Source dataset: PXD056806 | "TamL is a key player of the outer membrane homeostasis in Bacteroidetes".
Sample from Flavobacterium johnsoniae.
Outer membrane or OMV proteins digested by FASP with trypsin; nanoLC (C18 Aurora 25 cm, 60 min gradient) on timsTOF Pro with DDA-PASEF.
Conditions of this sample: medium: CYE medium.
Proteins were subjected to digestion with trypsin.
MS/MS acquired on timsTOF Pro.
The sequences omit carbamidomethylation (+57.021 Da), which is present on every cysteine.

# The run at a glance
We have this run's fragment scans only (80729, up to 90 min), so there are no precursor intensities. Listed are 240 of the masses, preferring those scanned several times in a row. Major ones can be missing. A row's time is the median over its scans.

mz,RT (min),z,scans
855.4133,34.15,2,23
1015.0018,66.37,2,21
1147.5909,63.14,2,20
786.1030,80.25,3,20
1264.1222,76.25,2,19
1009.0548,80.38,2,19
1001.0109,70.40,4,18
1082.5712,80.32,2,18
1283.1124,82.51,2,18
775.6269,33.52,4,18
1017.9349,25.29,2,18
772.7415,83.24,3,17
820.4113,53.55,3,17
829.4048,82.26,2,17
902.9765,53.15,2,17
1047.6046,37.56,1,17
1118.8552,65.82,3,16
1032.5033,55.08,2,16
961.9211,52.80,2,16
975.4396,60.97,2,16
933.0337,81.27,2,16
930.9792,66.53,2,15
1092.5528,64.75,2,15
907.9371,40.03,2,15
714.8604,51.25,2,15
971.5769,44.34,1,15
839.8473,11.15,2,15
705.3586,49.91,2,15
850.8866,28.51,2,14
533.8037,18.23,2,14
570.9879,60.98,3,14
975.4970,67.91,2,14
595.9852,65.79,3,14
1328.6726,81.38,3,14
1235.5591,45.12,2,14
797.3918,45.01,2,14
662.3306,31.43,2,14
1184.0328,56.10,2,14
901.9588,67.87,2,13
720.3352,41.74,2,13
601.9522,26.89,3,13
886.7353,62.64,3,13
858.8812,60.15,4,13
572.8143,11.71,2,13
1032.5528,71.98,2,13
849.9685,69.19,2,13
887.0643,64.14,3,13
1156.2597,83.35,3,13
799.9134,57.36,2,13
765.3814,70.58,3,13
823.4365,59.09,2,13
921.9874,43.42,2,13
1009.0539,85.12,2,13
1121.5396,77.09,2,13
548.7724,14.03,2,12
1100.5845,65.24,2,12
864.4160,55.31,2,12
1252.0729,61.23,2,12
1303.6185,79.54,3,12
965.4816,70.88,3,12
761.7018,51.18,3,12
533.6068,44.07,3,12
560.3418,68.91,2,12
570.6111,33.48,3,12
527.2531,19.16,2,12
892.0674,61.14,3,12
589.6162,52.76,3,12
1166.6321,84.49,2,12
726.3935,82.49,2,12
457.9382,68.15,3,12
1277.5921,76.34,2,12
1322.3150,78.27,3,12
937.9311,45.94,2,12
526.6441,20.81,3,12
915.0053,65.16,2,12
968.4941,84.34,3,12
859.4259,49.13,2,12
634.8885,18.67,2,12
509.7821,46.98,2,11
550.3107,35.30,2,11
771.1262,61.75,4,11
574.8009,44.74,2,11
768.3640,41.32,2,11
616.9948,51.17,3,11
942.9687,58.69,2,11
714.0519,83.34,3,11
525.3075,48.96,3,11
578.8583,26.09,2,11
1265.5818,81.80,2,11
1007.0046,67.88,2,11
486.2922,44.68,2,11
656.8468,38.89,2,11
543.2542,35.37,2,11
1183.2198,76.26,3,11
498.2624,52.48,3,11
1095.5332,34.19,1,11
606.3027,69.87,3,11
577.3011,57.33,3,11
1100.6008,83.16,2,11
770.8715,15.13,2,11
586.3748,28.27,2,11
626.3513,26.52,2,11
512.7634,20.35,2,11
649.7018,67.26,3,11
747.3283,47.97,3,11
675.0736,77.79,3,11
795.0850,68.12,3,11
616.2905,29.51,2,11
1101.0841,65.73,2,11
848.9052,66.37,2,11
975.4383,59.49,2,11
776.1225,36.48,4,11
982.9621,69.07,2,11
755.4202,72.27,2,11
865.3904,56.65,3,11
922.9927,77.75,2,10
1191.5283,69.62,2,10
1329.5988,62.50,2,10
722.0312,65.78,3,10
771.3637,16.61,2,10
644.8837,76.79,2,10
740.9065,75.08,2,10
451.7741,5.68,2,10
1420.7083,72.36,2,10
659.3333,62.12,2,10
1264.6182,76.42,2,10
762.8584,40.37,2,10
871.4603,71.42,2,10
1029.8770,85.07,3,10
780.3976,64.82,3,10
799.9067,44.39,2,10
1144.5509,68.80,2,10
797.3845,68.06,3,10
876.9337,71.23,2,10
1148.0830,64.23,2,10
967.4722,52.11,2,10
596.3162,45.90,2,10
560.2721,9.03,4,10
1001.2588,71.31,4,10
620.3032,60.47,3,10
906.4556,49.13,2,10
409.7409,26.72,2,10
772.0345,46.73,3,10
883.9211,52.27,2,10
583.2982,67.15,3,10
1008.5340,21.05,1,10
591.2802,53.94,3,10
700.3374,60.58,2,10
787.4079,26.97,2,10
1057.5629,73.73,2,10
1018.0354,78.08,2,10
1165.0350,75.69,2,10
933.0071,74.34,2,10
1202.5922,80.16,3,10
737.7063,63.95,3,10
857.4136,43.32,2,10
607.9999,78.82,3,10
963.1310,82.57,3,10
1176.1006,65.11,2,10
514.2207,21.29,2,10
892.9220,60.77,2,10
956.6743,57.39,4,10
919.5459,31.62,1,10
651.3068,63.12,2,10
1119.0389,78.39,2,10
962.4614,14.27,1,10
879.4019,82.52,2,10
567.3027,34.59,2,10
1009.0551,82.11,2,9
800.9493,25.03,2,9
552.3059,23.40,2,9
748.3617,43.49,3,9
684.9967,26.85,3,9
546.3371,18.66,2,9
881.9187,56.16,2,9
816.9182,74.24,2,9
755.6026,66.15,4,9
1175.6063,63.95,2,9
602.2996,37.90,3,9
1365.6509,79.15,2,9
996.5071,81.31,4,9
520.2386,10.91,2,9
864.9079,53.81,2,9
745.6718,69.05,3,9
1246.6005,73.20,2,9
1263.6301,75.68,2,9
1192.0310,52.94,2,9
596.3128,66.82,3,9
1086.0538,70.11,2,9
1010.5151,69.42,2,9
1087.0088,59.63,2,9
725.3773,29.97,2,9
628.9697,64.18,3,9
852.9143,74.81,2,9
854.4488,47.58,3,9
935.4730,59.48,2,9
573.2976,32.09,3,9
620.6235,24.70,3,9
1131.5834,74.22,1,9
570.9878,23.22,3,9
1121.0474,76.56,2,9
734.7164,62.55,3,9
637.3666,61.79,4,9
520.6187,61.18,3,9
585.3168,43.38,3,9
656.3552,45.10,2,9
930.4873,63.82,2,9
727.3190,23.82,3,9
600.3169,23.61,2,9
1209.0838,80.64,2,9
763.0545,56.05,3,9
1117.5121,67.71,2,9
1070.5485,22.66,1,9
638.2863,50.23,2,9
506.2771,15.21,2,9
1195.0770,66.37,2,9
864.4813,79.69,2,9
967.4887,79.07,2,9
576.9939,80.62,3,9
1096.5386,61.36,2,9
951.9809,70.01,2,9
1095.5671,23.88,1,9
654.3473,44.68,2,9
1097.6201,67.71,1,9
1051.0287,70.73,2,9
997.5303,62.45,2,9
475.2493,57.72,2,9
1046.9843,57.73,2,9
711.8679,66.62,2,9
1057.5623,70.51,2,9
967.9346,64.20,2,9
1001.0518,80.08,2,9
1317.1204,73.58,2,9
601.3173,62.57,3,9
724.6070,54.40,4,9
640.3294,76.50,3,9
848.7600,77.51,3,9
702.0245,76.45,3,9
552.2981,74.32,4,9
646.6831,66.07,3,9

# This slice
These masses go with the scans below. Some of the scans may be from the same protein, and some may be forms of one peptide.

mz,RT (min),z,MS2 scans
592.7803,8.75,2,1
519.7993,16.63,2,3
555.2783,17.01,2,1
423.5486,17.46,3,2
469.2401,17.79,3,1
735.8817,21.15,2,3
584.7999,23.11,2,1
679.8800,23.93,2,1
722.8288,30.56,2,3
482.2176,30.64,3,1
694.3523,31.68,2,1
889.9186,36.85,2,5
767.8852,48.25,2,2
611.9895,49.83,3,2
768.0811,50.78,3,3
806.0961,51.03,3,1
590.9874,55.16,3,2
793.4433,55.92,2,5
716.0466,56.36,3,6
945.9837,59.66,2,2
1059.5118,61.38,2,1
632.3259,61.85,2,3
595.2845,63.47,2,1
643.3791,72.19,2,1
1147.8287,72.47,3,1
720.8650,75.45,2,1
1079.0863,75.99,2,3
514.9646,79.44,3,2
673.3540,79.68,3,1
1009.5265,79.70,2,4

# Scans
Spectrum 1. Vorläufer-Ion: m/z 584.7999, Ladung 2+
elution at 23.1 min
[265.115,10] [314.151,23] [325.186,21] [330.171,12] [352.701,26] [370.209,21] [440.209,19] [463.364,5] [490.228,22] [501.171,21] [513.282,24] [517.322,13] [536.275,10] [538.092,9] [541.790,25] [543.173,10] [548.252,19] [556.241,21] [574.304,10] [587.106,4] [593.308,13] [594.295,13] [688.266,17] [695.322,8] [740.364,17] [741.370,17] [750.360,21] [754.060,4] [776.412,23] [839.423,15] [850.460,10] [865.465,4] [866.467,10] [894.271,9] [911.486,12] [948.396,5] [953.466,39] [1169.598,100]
Proposed peptides:
- SKNVFGPYEK 90%
Protein: Beta-xylosidase (SAMN05444388_1074, A0A1M5QFW5)
Fragment assignments:
- 330.171: b3
- 536.275: y4
- 740.364: y6
- 839.423: y7
- 953.466: y8

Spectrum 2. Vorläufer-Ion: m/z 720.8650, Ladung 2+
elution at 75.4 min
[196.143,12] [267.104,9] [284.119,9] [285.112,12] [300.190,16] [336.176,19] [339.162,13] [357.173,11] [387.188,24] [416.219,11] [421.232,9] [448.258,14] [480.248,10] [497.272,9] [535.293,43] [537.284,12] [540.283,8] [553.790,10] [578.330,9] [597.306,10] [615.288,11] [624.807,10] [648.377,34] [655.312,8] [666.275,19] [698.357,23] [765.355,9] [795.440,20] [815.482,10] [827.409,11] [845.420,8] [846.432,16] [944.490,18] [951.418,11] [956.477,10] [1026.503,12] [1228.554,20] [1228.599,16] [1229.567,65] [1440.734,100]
Proposed peptides:
- LVSDACFLSGLMK 99%
Protein: Candidate deacetylase Carbohydrate esterase family 14 (Fjoh_4717, A5FAR1)
Fragment assignments:
- 300.190: b3
- 448.258: y4
- 535.293: y5
- 648.377: y6
- 655.312: y12-H2O(2+)
- 795.440: y7
- 1026.503: y9
- 1228.554: y11

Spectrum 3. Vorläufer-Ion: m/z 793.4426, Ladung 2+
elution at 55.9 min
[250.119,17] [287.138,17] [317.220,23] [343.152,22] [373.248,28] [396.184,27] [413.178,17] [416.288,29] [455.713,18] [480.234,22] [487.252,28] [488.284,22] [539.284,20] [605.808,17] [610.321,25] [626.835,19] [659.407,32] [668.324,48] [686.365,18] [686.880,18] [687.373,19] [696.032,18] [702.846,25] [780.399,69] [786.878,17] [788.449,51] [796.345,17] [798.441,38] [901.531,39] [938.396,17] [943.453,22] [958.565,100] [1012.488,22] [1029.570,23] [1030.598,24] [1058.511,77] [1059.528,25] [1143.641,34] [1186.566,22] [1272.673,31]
Proposed peptides:
- TIVENAGLEGSVVVAK 99%
Protein: Chaperonin GroEL (groEL, A5FIV1)
Fragment assignments:
- 317.220: y3
- 416.288: y4
- 539.284: b5-H2O
- 610.321: b6-H2O
- 659.407: y7
- 668.324: b7-NH3
- 686.365: y14(2+)
- 788.449: y8
- 798.441: b8
- 901.531: y9
- 958.565: y10
- 1143.641: y12
- 1272.673: y13

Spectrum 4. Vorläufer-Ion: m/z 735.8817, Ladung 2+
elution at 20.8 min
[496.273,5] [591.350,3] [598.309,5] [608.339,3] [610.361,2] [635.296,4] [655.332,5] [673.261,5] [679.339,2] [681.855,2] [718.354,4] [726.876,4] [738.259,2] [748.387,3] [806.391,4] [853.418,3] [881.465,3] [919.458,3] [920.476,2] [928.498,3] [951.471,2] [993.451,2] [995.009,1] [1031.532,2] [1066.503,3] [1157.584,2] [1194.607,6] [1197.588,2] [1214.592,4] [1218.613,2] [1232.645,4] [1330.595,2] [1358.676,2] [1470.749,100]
Proposed peptides:
- LYKDVEDKDFAK 90%
Protein: NusB antitermination factor (SAMN05444388_10659, A0A1M5PV24)
Fragment assignments:
- 608.339: y5
- 679.339: y11(2+)
- 726.876: p-H2O(2+)
- 748.387: b6
- 951.471: y8
- 1066.503: y9
- 1194.607: y10
- 1470.749: p

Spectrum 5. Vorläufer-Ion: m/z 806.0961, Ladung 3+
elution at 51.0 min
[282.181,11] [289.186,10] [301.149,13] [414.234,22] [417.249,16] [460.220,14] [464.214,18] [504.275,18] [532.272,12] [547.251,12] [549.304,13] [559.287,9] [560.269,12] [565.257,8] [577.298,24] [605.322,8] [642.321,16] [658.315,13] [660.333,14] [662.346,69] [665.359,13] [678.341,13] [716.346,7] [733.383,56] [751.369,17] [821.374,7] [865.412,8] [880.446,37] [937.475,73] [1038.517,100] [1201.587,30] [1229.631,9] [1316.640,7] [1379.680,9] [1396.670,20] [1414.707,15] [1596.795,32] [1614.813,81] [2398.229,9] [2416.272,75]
Proposed peptides:
- VSIDKDNTTIVSGAGEADIIKNR 60%
Protein: Chaperonin GroEL (groEL, A5FIV1), if the peptide is right
Fragment assignments:
- 282.181: b3-H2O
- 417.249: y3
- 665.359: y13(2+)
- 937.475: y18(2+)
- 2416.272: p

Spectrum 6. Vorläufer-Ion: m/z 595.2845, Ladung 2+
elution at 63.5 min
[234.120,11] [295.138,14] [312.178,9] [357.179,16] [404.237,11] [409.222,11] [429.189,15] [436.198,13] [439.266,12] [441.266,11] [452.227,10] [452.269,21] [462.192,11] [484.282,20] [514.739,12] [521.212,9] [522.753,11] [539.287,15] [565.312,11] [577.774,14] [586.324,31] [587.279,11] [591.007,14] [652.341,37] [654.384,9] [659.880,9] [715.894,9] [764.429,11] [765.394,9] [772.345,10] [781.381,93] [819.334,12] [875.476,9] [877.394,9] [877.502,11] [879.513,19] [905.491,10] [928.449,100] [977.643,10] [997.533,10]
Proposed peptides:
- NFFESLNYR 99%
Protein: Candidate deacetylase Carbohydrate esterase family 14 (Fjoh_4717, A5FAR1)
Fragment assignments:
- 234.120: a2
- 452.227: y3
- 521.212: b4-NH3
- 565.312: y4
- 652.341: y5
- 781.381: y6
- 928.449: y7

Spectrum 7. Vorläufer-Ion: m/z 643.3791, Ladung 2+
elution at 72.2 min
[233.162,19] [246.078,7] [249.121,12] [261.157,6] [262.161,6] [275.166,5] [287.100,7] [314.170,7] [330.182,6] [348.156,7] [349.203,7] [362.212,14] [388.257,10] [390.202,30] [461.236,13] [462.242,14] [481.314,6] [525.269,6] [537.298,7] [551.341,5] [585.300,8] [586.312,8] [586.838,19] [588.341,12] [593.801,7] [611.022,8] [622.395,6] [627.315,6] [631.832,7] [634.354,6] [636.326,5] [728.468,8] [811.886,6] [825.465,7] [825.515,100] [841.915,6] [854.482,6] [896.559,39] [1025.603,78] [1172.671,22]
Proposed peptides:
- IFEAPNLLLQK 99%
Protein: Beta-xylosidase (SAMN05444388_1074, A0A1M5QFW5)
Fragment assignments:
- 233.162: a2
- 261.157: b2
- 348.156: internal FEA
- 362.212: a3
- 388.257: y3
- 390.202: b3
- 461.236: b4
- 586.838: y10(2+)
- 728.468: y6
- 825.515: y7
- 896.559: y8
- 1025.603: y9
- 1172.671: y10

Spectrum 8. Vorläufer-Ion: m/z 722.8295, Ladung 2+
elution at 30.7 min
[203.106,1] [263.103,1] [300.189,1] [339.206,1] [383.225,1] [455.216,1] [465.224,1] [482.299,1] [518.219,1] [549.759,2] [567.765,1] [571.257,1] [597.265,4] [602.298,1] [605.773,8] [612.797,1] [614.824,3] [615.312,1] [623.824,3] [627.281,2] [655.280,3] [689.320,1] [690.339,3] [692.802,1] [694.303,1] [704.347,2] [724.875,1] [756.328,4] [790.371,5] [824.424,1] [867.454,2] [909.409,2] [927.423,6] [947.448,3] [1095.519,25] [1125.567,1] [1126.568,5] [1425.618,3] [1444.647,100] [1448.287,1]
Proposed peptides:
- SFDPAHTSTYYR 99%
Protein: Hypothetical lipoprotein (Fjoh_1436, A5FJZ6)
Fragment assignments:
- 455.216: y7-H2O(2+)
- 518.219: b5
- 597.265: y10-NH3(2+)
- 602.298: y4
- 605.773: y10(2+)
- 627.281: a6
- 655.280: b6
- 689.320: y5
- 756.328: b7
- 790.371: y6
- 909.409: y7-H2O
- 927.423: y7
- 1095.519: y9
- 1444.647: p

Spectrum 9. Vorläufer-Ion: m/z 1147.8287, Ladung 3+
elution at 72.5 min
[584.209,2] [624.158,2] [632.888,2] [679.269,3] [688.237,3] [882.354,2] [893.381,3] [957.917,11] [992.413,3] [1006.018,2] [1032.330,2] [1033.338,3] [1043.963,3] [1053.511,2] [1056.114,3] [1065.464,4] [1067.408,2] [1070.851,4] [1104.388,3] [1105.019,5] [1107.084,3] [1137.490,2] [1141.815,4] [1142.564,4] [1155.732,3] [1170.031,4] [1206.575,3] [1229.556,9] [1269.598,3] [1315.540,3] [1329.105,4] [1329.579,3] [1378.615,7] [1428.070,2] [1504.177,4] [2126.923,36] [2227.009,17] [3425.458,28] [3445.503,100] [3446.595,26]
Proposed peptides:
- EFCYSTDEALVPDPCSHWGHYADDLSLEK 60%
Protein: Hypothetical lipoprotein (Fjoh_1436, A5FJZ6), if the peptide is right
Fragment assignments:
- 957.917: y16(2+)
- 1053.511: y9
- 1141.815: p-H2O(3+)
- 1170.031: y20(2+)
- 1315.540: b11
- 2126.923: y18

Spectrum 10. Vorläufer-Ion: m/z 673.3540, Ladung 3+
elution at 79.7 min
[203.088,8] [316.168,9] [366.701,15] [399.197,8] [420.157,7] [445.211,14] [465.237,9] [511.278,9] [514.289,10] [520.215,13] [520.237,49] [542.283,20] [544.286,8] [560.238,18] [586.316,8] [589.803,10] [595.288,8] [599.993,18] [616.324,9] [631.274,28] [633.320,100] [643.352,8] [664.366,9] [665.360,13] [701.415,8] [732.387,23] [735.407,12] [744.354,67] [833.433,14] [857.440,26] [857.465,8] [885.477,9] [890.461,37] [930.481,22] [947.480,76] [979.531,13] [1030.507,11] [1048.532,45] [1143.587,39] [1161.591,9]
Proposed peptides:
- AMLEDIAILTGGTVISEER 99%
Protein: Chaperonin GroEL (groEL, A5FIV1)
Fragment assignments:
- 203.088: b2
- 316.168: b3
- 366.701: y6(2+)
- 445.211: b4
- 465.237: y9-H2O(2+)
- 520.237: y4
- 560.238: b5
- 633.320: y5
- 664.366: y13-H2O(2+)
- 732.387: y6
- 744.354: b7
- 833.433: y7
- 857.440: b8
- 890.461: y8
- 947.480: y9
- 1030.507: y10-H2O
- 1048.532: y10
- 1143.587: y11-H2O
- 1161.591: y11

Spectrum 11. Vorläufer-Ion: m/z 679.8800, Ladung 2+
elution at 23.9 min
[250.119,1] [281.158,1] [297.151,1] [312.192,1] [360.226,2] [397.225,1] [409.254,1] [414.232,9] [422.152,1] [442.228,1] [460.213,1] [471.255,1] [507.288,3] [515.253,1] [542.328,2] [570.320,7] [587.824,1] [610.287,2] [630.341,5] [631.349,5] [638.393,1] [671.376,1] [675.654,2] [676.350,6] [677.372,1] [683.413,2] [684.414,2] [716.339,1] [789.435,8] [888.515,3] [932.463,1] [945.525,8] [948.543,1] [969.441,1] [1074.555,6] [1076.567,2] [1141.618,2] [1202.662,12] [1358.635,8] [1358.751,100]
Proposed peptides:
- VGKEGVITVEEAK 99%
Protein: Chaperonin GroEL (groEL, A5FIV1)
Fragment assignments:
- 414.232: b4
- 471.255: b5
- 542.328: a6
- 570.320: b6
- 630.341: y12(2+)
- 671.376: p-NH3(2+)
- 676.350: y6
- 683.413: b7
- 789.435: y7
- 888.515: y8
- 945.525: y9
- 1074.555: y10
- 1141.618: b11
- 1202.662: y11
- 1358.751: p

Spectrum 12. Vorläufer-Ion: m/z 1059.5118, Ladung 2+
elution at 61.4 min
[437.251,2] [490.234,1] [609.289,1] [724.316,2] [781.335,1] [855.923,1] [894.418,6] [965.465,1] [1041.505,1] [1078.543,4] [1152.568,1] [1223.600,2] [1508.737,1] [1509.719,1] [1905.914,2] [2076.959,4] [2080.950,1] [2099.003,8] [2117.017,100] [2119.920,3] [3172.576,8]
Proposed peptides: no peptide assigned

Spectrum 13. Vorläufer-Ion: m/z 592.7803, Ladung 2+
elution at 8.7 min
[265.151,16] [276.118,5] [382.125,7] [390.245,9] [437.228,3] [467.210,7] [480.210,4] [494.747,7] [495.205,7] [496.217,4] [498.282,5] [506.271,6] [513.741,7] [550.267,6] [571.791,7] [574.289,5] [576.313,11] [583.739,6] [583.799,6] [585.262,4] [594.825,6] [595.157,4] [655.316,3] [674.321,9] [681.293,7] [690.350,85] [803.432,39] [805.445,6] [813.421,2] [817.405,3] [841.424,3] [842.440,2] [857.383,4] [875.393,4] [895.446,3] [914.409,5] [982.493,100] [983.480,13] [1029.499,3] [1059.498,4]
Proposed peptides: not identified

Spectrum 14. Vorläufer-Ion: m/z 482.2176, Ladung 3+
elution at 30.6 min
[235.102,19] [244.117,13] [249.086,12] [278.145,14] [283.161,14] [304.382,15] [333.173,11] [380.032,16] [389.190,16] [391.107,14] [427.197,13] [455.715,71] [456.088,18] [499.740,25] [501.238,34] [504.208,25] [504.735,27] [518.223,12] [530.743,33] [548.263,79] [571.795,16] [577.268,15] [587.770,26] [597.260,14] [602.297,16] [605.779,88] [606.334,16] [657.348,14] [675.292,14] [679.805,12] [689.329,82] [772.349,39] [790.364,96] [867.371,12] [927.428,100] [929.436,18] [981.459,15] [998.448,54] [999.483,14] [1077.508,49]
Same neutral mass as scan 8, at another charge and at about the same time. Recurring here: that scan's b5, y4, y5, y6, y7 and y10(2+).
Proposed peptides:
- SFDPAHTSTYYR 90%
Protein: Hypothetical lipoprotein (Fjoh_1436, A5FJZ6)
Fragment assignments:
- 455.715: y7-NH3(2+)
- 499.740: y8(2+)
- 501.238: y3
- 518.223: b5
- 548.263: y9(2+)
- 597.260: y10-NH3(2+)
- 602.297: y4
- 605.779: y10(2+)
- 689.329: y5
- 772.349: y6-H2O
- 790.364: y6
- 927.428: y7
- 981.459: y8-NH3
- 1077.508: y9-H2O

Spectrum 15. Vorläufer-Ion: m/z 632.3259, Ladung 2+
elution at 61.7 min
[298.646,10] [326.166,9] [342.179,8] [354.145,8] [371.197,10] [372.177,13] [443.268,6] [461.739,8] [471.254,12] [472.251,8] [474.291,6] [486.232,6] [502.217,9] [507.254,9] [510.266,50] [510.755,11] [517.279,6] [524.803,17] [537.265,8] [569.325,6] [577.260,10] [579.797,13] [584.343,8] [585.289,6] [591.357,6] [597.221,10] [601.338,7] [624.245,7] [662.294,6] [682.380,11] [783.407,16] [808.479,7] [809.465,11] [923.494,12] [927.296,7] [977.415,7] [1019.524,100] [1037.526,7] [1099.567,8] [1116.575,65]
Proposed peptides:
- FPPPYIIECK 90%
Protein: Hypothetical lipoprotein (Fjoh_1436, A5FJZ6)
Fragment assignments:
- 342.179: b3
- 461.739: y7(2+)
- 510.266: y8(2+)
- 584.343: internal PPYII
- 1019.524: y8
- 1116.575: y9

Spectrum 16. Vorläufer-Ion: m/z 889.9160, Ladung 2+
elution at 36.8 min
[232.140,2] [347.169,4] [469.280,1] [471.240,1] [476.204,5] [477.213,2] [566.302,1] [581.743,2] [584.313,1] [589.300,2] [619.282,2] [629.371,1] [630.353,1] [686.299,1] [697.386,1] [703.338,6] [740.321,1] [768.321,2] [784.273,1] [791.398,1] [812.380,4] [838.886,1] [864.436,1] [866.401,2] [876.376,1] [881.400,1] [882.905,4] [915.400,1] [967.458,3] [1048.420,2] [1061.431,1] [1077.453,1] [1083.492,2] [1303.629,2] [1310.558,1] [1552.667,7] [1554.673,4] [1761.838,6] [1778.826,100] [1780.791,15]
Proposed peptides: unassigned

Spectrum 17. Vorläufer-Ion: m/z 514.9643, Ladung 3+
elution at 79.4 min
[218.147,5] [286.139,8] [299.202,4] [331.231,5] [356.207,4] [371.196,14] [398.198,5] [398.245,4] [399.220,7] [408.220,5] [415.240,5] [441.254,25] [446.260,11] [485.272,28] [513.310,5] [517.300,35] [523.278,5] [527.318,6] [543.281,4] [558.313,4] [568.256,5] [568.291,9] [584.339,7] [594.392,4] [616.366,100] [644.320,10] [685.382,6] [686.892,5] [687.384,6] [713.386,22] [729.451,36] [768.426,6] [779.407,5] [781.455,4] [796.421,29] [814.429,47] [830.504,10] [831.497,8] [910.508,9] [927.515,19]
Proposed peptides:
- GIDKAVETIVADLAK 99%
Protein: Chaperonin GroEL (groEL, A5FIV1)
Fragment assignments:
- 218.147: y2
- 286.139: b3
- 331.231: y3
- 446.260: y4
- 485.272: b5
- 517.300: y5
- 584.339: b6
- 616.366: y6
- 686.892: y13(2+)
- 713.386: b7
- 729.451: y7
- 796.421: b8-H2O
- 814.429: b8
- 830.504: y8
- 927.515: b9

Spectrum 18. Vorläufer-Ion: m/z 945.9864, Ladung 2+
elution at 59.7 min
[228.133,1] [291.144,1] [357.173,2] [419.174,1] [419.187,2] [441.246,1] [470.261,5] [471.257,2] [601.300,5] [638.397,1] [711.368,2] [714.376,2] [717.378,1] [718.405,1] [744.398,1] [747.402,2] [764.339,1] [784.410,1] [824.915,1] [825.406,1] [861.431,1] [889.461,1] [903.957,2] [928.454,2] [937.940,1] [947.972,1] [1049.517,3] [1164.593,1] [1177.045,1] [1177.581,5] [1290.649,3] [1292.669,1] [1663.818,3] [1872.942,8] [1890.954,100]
Proposed peptides:
- NIELMLQSTNSLKEDR 99%
Protein: Hypothetical lipoprotein (Fjoh_1436, A5FJZ6)
Fragment assignments:
- 228.133: b2
- 357.173: b3
- 419.187: y3
- 470.261: b4
- 601.300: b5
- 711.368: y12(2+)
- 714.376: b6
- 747.402: y6
- 825.406: b7-NH3
- 861.431: y7
- 1049.517: y9
- 1177.581: y10
- 1290.649: y11
- 1663.818: y14
- 1890.954: p

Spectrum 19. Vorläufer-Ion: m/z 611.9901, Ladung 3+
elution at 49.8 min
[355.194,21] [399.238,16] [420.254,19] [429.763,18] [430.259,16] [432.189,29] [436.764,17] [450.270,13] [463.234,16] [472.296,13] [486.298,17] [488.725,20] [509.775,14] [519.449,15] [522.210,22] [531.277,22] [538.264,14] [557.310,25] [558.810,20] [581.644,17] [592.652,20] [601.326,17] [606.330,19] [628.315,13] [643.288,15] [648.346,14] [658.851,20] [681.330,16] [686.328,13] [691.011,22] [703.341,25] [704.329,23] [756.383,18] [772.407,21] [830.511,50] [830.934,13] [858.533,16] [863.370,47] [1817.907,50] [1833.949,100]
Proposed peptides:
- KYKPEIVLCNAIDDR 90%
Protein: Candidate deacetylase Carbohydrate esterase family 14 (Fjoh_4717, A5FAR1)
Fragment assignments:
- 420.254: b3
- 429.763: b7(2+)
- 432.189: y7(2+)
- 486.298: b8(2+)
- 488.725: y8(2+)
- 538.264: y9(2+)
- 557.310: b9-H2O(2+)
- 658.851: b11(2+)
- 703.341: y6
- 863.370: y7
- 1833.949: p

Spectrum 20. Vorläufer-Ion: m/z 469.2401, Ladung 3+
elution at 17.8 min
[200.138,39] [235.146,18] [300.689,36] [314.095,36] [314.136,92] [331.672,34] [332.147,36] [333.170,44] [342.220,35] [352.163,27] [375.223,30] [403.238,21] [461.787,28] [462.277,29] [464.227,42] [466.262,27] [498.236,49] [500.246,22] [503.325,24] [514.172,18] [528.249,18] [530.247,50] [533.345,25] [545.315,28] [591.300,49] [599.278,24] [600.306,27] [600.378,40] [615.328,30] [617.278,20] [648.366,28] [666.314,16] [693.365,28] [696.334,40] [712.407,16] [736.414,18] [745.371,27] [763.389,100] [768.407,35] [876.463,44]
Proposed peptides:
- HGHPTLTAEDSLK 90%
Protein: Fjo12 (fjo12, Q9RB40)
Fragment assignments:
- 314.136: b3-H2O
- 331.672: y6(2+)
- 332.147: b3
- 530.247: b5
- 591.300: y5
- 745.371: y7-H2O
- 763.389: y7
- 876.463: y8

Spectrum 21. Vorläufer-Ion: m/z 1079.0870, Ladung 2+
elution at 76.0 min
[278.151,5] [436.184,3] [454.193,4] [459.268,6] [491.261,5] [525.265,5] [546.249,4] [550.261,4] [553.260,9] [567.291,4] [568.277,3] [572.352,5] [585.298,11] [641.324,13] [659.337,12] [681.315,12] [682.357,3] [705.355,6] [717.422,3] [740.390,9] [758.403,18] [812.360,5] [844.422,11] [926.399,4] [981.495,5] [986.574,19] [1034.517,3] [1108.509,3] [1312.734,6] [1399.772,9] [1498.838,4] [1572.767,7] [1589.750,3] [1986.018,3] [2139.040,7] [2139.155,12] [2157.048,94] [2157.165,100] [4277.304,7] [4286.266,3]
Proposed peptides:
- TAASGGTIVSPTQPGFLLGNLR 90%
Protein: Hypothetical lipoprotein (Fjoh_1436, A5FJZ6)
Fragment assignments:
- 459.268: y4
- 546.249: b7
- 572.352: y5
- 641.324: b8-H2O
- 659.337: b8
- 740.390: b9-H2O
- 758.403: b9
- 986.574: y9
- 1312.734: y12
- 1399.772: y13
- 1498.838: y14
- 2157.165: p

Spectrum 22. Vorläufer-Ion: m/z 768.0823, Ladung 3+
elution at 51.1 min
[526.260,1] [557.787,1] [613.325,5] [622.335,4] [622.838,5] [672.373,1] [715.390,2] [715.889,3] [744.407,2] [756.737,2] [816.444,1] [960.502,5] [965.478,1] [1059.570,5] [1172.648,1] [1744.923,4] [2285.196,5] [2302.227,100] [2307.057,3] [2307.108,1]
Proposed peptides:
- RVSIDKDNTTIVSGAGEADIIK 90%
Protein: Chaperonin GroEL (groEL, A5FIV1)
Fragment assignments:
- 613.325: b11-H2O(2+)
- 622.335: b11(2+)
- 622.838: b11(2+) iso1
- 715.390: b13(2+)
- 816.444: y8
- 960.502: y10
- 965.478: b19(2+)
- 1059.570: y11
- 1172.648: y12
- 2302.227: p

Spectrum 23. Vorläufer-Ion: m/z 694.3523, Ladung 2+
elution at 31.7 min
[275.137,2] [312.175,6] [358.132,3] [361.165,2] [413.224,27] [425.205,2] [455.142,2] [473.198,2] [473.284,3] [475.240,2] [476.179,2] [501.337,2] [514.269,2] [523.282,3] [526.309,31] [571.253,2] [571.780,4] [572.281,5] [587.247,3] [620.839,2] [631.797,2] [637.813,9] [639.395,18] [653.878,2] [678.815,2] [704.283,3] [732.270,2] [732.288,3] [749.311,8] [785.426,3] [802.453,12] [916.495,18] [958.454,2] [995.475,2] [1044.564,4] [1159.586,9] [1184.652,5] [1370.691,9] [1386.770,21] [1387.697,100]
Proposed peptides:
- IDDQNYIITHR 99%
Protein: Hypothetical lipoprotein (Fjoh_1436, A5FJZ6)
Fragment assignments:
- 312.175: y2
- 413.224: y3
- 514.269: y8-NH3(2+)
- 526.309: y4
- 571.780: y9-NH3(2+)
- 572.281: y9-NH3(2+) iso1
- 637.813: y10(2+)
- 639.395: y5
- 732.288: b6-NH3
- 749.311: b6
- 785.426: y6-NH3
- 802.453: y6
- 916.495: y7
- 958.454: b8-NH3
- 1044.564: y8
- 1159.586: y9
- 1387.697: p

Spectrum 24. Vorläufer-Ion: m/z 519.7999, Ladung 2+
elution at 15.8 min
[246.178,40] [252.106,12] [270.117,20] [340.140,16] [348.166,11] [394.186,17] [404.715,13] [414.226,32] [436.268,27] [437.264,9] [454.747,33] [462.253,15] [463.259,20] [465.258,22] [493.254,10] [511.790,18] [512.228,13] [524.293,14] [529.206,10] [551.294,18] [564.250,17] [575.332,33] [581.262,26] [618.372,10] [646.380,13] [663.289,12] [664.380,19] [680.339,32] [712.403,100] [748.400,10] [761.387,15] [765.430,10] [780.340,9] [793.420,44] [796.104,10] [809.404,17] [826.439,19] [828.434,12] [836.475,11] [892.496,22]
Proposed peptides:
- LVNHSIEVK 99%
Protein: Fjo12 (fjo12, Q9RB40)
Fragment assignments:
- 246.178: y2
- 404.715: y7-H2O(2+)
- 454.747: y8-NH3(2+)
- 463.259: y8(2+)
- 551.294: b5
- 575.332: y5
- 646.380: b6-H2O
- 664.380: b6
- 712.403: y6
- 765.430: a7
- 793.420: b7
- 809.404: y7-NH3
- 826.439: y7
- 892.496: b8

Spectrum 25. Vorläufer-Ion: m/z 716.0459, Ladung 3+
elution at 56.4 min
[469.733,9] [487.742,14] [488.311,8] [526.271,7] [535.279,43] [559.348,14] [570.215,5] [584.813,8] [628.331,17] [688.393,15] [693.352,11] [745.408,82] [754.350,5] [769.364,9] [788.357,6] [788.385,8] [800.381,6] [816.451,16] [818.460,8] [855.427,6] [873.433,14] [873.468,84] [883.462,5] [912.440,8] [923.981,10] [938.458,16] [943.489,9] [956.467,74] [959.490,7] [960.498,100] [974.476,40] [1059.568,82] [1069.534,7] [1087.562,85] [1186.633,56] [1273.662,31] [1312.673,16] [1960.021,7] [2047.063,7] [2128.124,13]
Against scan 22, the neutral mass is about 156.11 Da lighter. Recurring here: that scan's y8, y10 and y11.
Proposed peptides:
- VSIDKDNTTIVSGAGEADIIK 99%
Protein: Chaperonin GroEL (groEL, A5FIV1)
Fragment assignments:
- 487.742: b9(2+)
- 488.311: y4
- 535.279: b10-H2O(2+)
- 559.348: y5
- 584.813: b11-H2O(2+)
- 628.331: b12-H2O(2+)
- 688.393: y6
- 745.408: y7
- 816.451: y8
- 855.427: b8-H2O
- 873.433: b8
- 873.468: y9
- 923.981: y18(2+)
- 956.467: b9-H2O
- 960.498: y10
- 974.476: b9
- 1059.568: y11
- 1087.562: b10
- 1186.633: b11
- 1273.662: b12
- 1312.673: b13-H2O
- 1960.021: y19
- 2047.063: y20

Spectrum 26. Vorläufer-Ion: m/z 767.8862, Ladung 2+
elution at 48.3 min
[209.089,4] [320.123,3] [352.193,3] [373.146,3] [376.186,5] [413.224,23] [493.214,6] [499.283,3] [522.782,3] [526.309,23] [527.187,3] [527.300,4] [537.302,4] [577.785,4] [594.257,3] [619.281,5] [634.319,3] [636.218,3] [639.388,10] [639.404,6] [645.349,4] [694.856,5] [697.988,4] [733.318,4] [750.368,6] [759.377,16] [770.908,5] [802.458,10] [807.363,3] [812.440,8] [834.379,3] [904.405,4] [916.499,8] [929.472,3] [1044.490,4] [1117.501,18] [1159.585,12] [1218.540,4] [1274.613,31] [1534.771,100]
Compared with scan 23, the neutral mass is about 147.07 Da heavier. Shared peaks include that scan's y3, y4, y5, y6, y7 and y9.
Proposed peptides:
- FIDDQNYIITHR 99%
Protein: Hypothetical lipoprotein (Fjoh_1436, A5FJZ6)
Fragment assignments:
- 376.186: b3
- 413.224: y3
- 522.782: y8(2+)
- 526.309: y4
- 639.388: y5
- 733.318: b6
- 759.377: p-NH3(2+)
- 802.458: y6
- 916.499: y7
- 1159.585: y9
- 1274.613: y10
- 1534.771: p

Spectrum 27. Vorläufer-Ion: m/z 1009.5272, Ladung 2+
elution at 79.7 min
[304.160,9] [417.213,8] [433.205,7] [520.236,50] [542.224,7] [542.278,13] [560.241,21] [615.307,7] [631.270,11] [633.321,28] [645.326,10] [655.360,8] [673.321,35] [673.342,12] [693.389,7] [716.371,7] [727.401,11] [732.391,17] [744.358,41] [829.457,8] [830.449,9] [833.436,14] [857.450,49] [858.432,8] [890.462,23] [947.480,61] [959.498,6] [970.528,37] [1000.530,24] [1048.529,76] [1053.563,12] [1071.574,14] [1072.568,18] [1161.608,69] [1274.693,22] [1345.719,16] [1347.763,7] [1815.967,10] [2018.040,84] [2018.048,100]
Same neutral mass as scan 10, at another charge and at about the same time. The peaks in common include scan 10's y4, y5, y6, y7, y8, y9, y10 and y11.
Proposed peptides:
- AMLEDIAILTGGTVISEER 99%
Protein: Chaperonin GroEL (groEL, A5FIV1)
Fragment assignments:
- 304.160: y2
- 433.205: y3
- 520.236: y4
- 542.224: b5-H2O
- 560.241: b5
- 615.307: y5-H2O
- 633.321: y5
- 645.326: a6
- 673.321: b6
- 732.391: y6
- 744.358: b7
- 833.436: y7
- 857.450: b8
- 890.462: y8
- 947.480: y9
- 970.528: b9
- 1000.530: p-H2O(2+)
- 1048.529: y10
- 1053.563: b10-H2O
- 1071.574: b10
- 1072.568: b10 iso1
- 1161.608: y11
- 1274.693: y12
- 1345.719: y13
- 1815.967: y17
- 2018.048: p

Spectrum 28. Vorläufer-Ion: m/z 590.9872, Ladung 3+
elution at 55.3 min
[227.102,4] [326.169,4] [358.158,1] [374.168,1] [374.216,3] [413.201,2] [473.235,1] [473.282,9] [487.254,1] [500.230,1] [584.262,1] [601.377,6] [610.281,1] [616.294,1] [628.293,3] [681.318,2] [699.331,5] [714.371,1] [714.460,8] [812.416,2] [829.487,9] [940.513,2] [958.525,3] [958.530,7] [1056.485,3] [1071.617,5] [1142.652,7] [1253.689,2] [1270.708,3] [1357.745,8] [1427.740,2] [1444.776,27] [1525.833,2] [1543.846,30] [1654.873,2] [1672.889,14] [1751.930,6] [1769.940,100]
Proposed peptides: unknown

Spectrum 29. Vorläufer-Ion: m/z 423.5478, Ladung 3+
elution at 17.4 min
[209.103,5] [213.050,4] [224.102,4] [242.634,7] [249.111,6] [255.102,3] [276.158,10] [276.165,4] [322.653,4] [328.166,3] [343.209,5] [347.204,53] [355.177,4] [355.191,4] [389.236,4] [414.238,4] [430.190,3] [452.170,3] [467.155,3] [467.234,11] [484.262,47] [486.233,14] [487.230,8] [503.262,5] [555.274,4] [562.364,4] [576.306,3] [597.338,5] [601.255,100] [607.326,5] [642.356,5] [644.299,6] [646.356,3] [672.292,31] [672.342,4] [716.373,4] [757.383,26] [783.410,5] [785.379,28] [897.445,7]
Proposed peptides:
- DRVDDALHATR 99%
Protein: Chaperonin GroEL (groEL, A5FIV1)
Fragment assignments:
- 209.103: internal HA
- 242.634: y4(2+)
- 276.165: y2
- 343.209: a3
- 347.204: y3
- 467.234: y4-NH3
- 484.262: y4
- 486.233: b4
- 597.338: y5
- 601.255: b5
- 644.299: a6
- 672.292: b6
- 757.383: a7
- 783.410: y7
- 785.379: b7

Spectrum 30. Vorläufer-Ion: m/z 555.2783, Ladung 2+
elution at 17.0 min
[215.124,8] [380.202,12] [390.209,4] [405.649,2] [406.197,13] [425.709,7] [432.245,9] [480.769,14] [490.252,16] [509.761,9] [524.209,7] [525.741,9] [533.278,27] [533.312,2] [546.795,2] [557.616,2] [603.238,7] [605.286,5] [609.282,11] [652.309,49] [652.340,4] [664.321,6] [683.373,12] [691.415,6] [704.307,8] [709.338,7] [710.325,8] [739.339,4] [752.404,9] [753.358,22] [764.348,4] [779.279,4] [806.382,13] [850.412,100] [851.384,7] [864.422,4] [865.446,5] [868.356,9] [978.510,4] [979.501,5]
Proposed peptides:
- MKPTPTFCK 99%
Protein: GreA/GreB family elongation factor (Fjoh_2193, A5FHU8)
Fragment assignments:
- 425.709: y7(2+)
- 652.309: y5
- 704.307: internal PTPTFC
- 753.358: y6
- 850.412: y7
- 978.510: y8

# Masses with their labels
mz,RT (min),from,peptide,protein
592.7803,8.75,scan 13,unassigned,-
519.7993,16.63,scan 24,LVNHSIEVK,fjo12
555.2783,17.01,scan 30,MKPTPTFCK,GreA/GreB family elongation factor (A5FHU8)
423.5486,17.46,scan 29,DRVDDALHATR,groEL
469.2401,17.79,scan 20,HGHPTLTAEDSLK,fjo12
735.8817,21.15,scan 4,LYKDVEDKDFAK,NusB antitermination factor (A0A1M5PV24)
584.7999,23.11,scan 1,SKNVFGPYEK,Beta-xylosidase (A0A1M5QFW5)
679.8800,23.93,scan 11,VGKEGVITVEEAK,groEL
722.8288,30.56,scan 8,SFDPAHTSTYYR,Hypothetical lipoprotein (A5FJZ6)
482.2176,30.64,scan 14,SFDPAHTSTYYR,Hypothetical lipoprotein (A5FJZ6)
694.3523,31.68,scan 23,IDDQNYIITHR,Hypothetical lipoprotein (A5FJZ6)
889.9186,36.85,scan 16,unassigned,-
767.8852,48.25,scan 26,FIDDQNYIITHR,Hypothetical lipoprotein (A5FJZ6)
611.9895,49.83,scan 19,KYKPEIVLCNAIDDR,Candidate deacetylase Carbohydrate esterase family 14 (A5FAR1)
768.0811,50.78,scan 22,RVSIDKDNTTIVSGAGEADIIK,groEL
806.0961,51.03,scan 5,VSIDKDNTTIVSGAGEADIIKNR (uncertain),"groEL, if the peptide is right"
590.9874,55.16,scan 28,unassigned,-
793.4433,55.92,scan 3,TIVENAGLEGSVVVAK,groEL
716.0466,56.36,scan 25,VSIDKDNTTIVSGAGEADIIK,groEL
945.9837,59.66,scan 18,NIELMLQSTNSLKEDR,Hypothetical lipoprotein (A5FJZ6)
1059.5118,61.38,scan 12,unassigned,-
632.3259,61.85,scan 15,FPPPYIIECK,Hypothetical lipoprotein (A5FJZ6)
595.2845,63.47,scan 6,NFFESLNYR,Candidate deacetylase Carbohydrate esterase family 14 (A5FAR1)
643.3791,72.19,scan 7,IFEAPNLLLQK,Beta-xylosidase (A0A1M5QFW5)
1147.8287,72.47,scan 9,EFCYSTDEALVPDPCSHWGHYADDLSLEK (uncertain),"Hypothetical lipoprotein (A5FJZ6), if the peptide is right"
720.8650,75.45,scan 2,LVSDACFLSGLMK,Candidate deacetylase Carbohydrate esterase family 14 (A5FAR1)
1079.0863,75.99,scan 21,TAASGGTIVSPTQPGFLLGNLR,Hypothetical lipoprotein (A5FJZ6)
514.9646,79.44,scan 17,GIDKAVETIVADLAK,groEL
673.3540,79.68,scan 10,AMLEDIAILTGGTVISEER,groEL
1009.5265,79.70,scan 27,AMLEDIAILTGGTVISEER,groEL

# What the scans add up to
- Scans 1 and 7: 2 peptides of Beta-xylosidase (SAMN05444388_1074, A0A1M5QFW5). These scans cover residues 240-249 and 383-393 of its 532 residues.
- Scans 2, 6 and 19: 3 peptides of Candidate deacetylase Carbohydrate esterase family 14 (Fjoh_4717, A5FAR1). These scans cover residues 94-108, 118-130 and 199-207 of its 238 residues.
- Scans 3, 10, 11, 17, 22, 25, 27 and 29: 7 peptides of Chaperonin GroEL (groEL, A5FIV1). These scans cover residues 118-132, 169-181, 287-305, 322-343, 394-404 and 453-468 of its 543 residues. Scan 5 may belong here too.
- Scans 8, 14, 15, 18, 21, 23 and 26: 6 peptides of Hypothetical lipoprotein (Fjoh_1436, A5FJZ6). These scans cover residues 153-164, 210-225, 232-243, 267-288 and 322-331 of its 397 residues. Scan 9 may belong here too.
- Scans 20 and 24: 2 peptides of Fjo12 (fjo12, Q9RB40). These scans cover residues 41-62 of its 198 residues.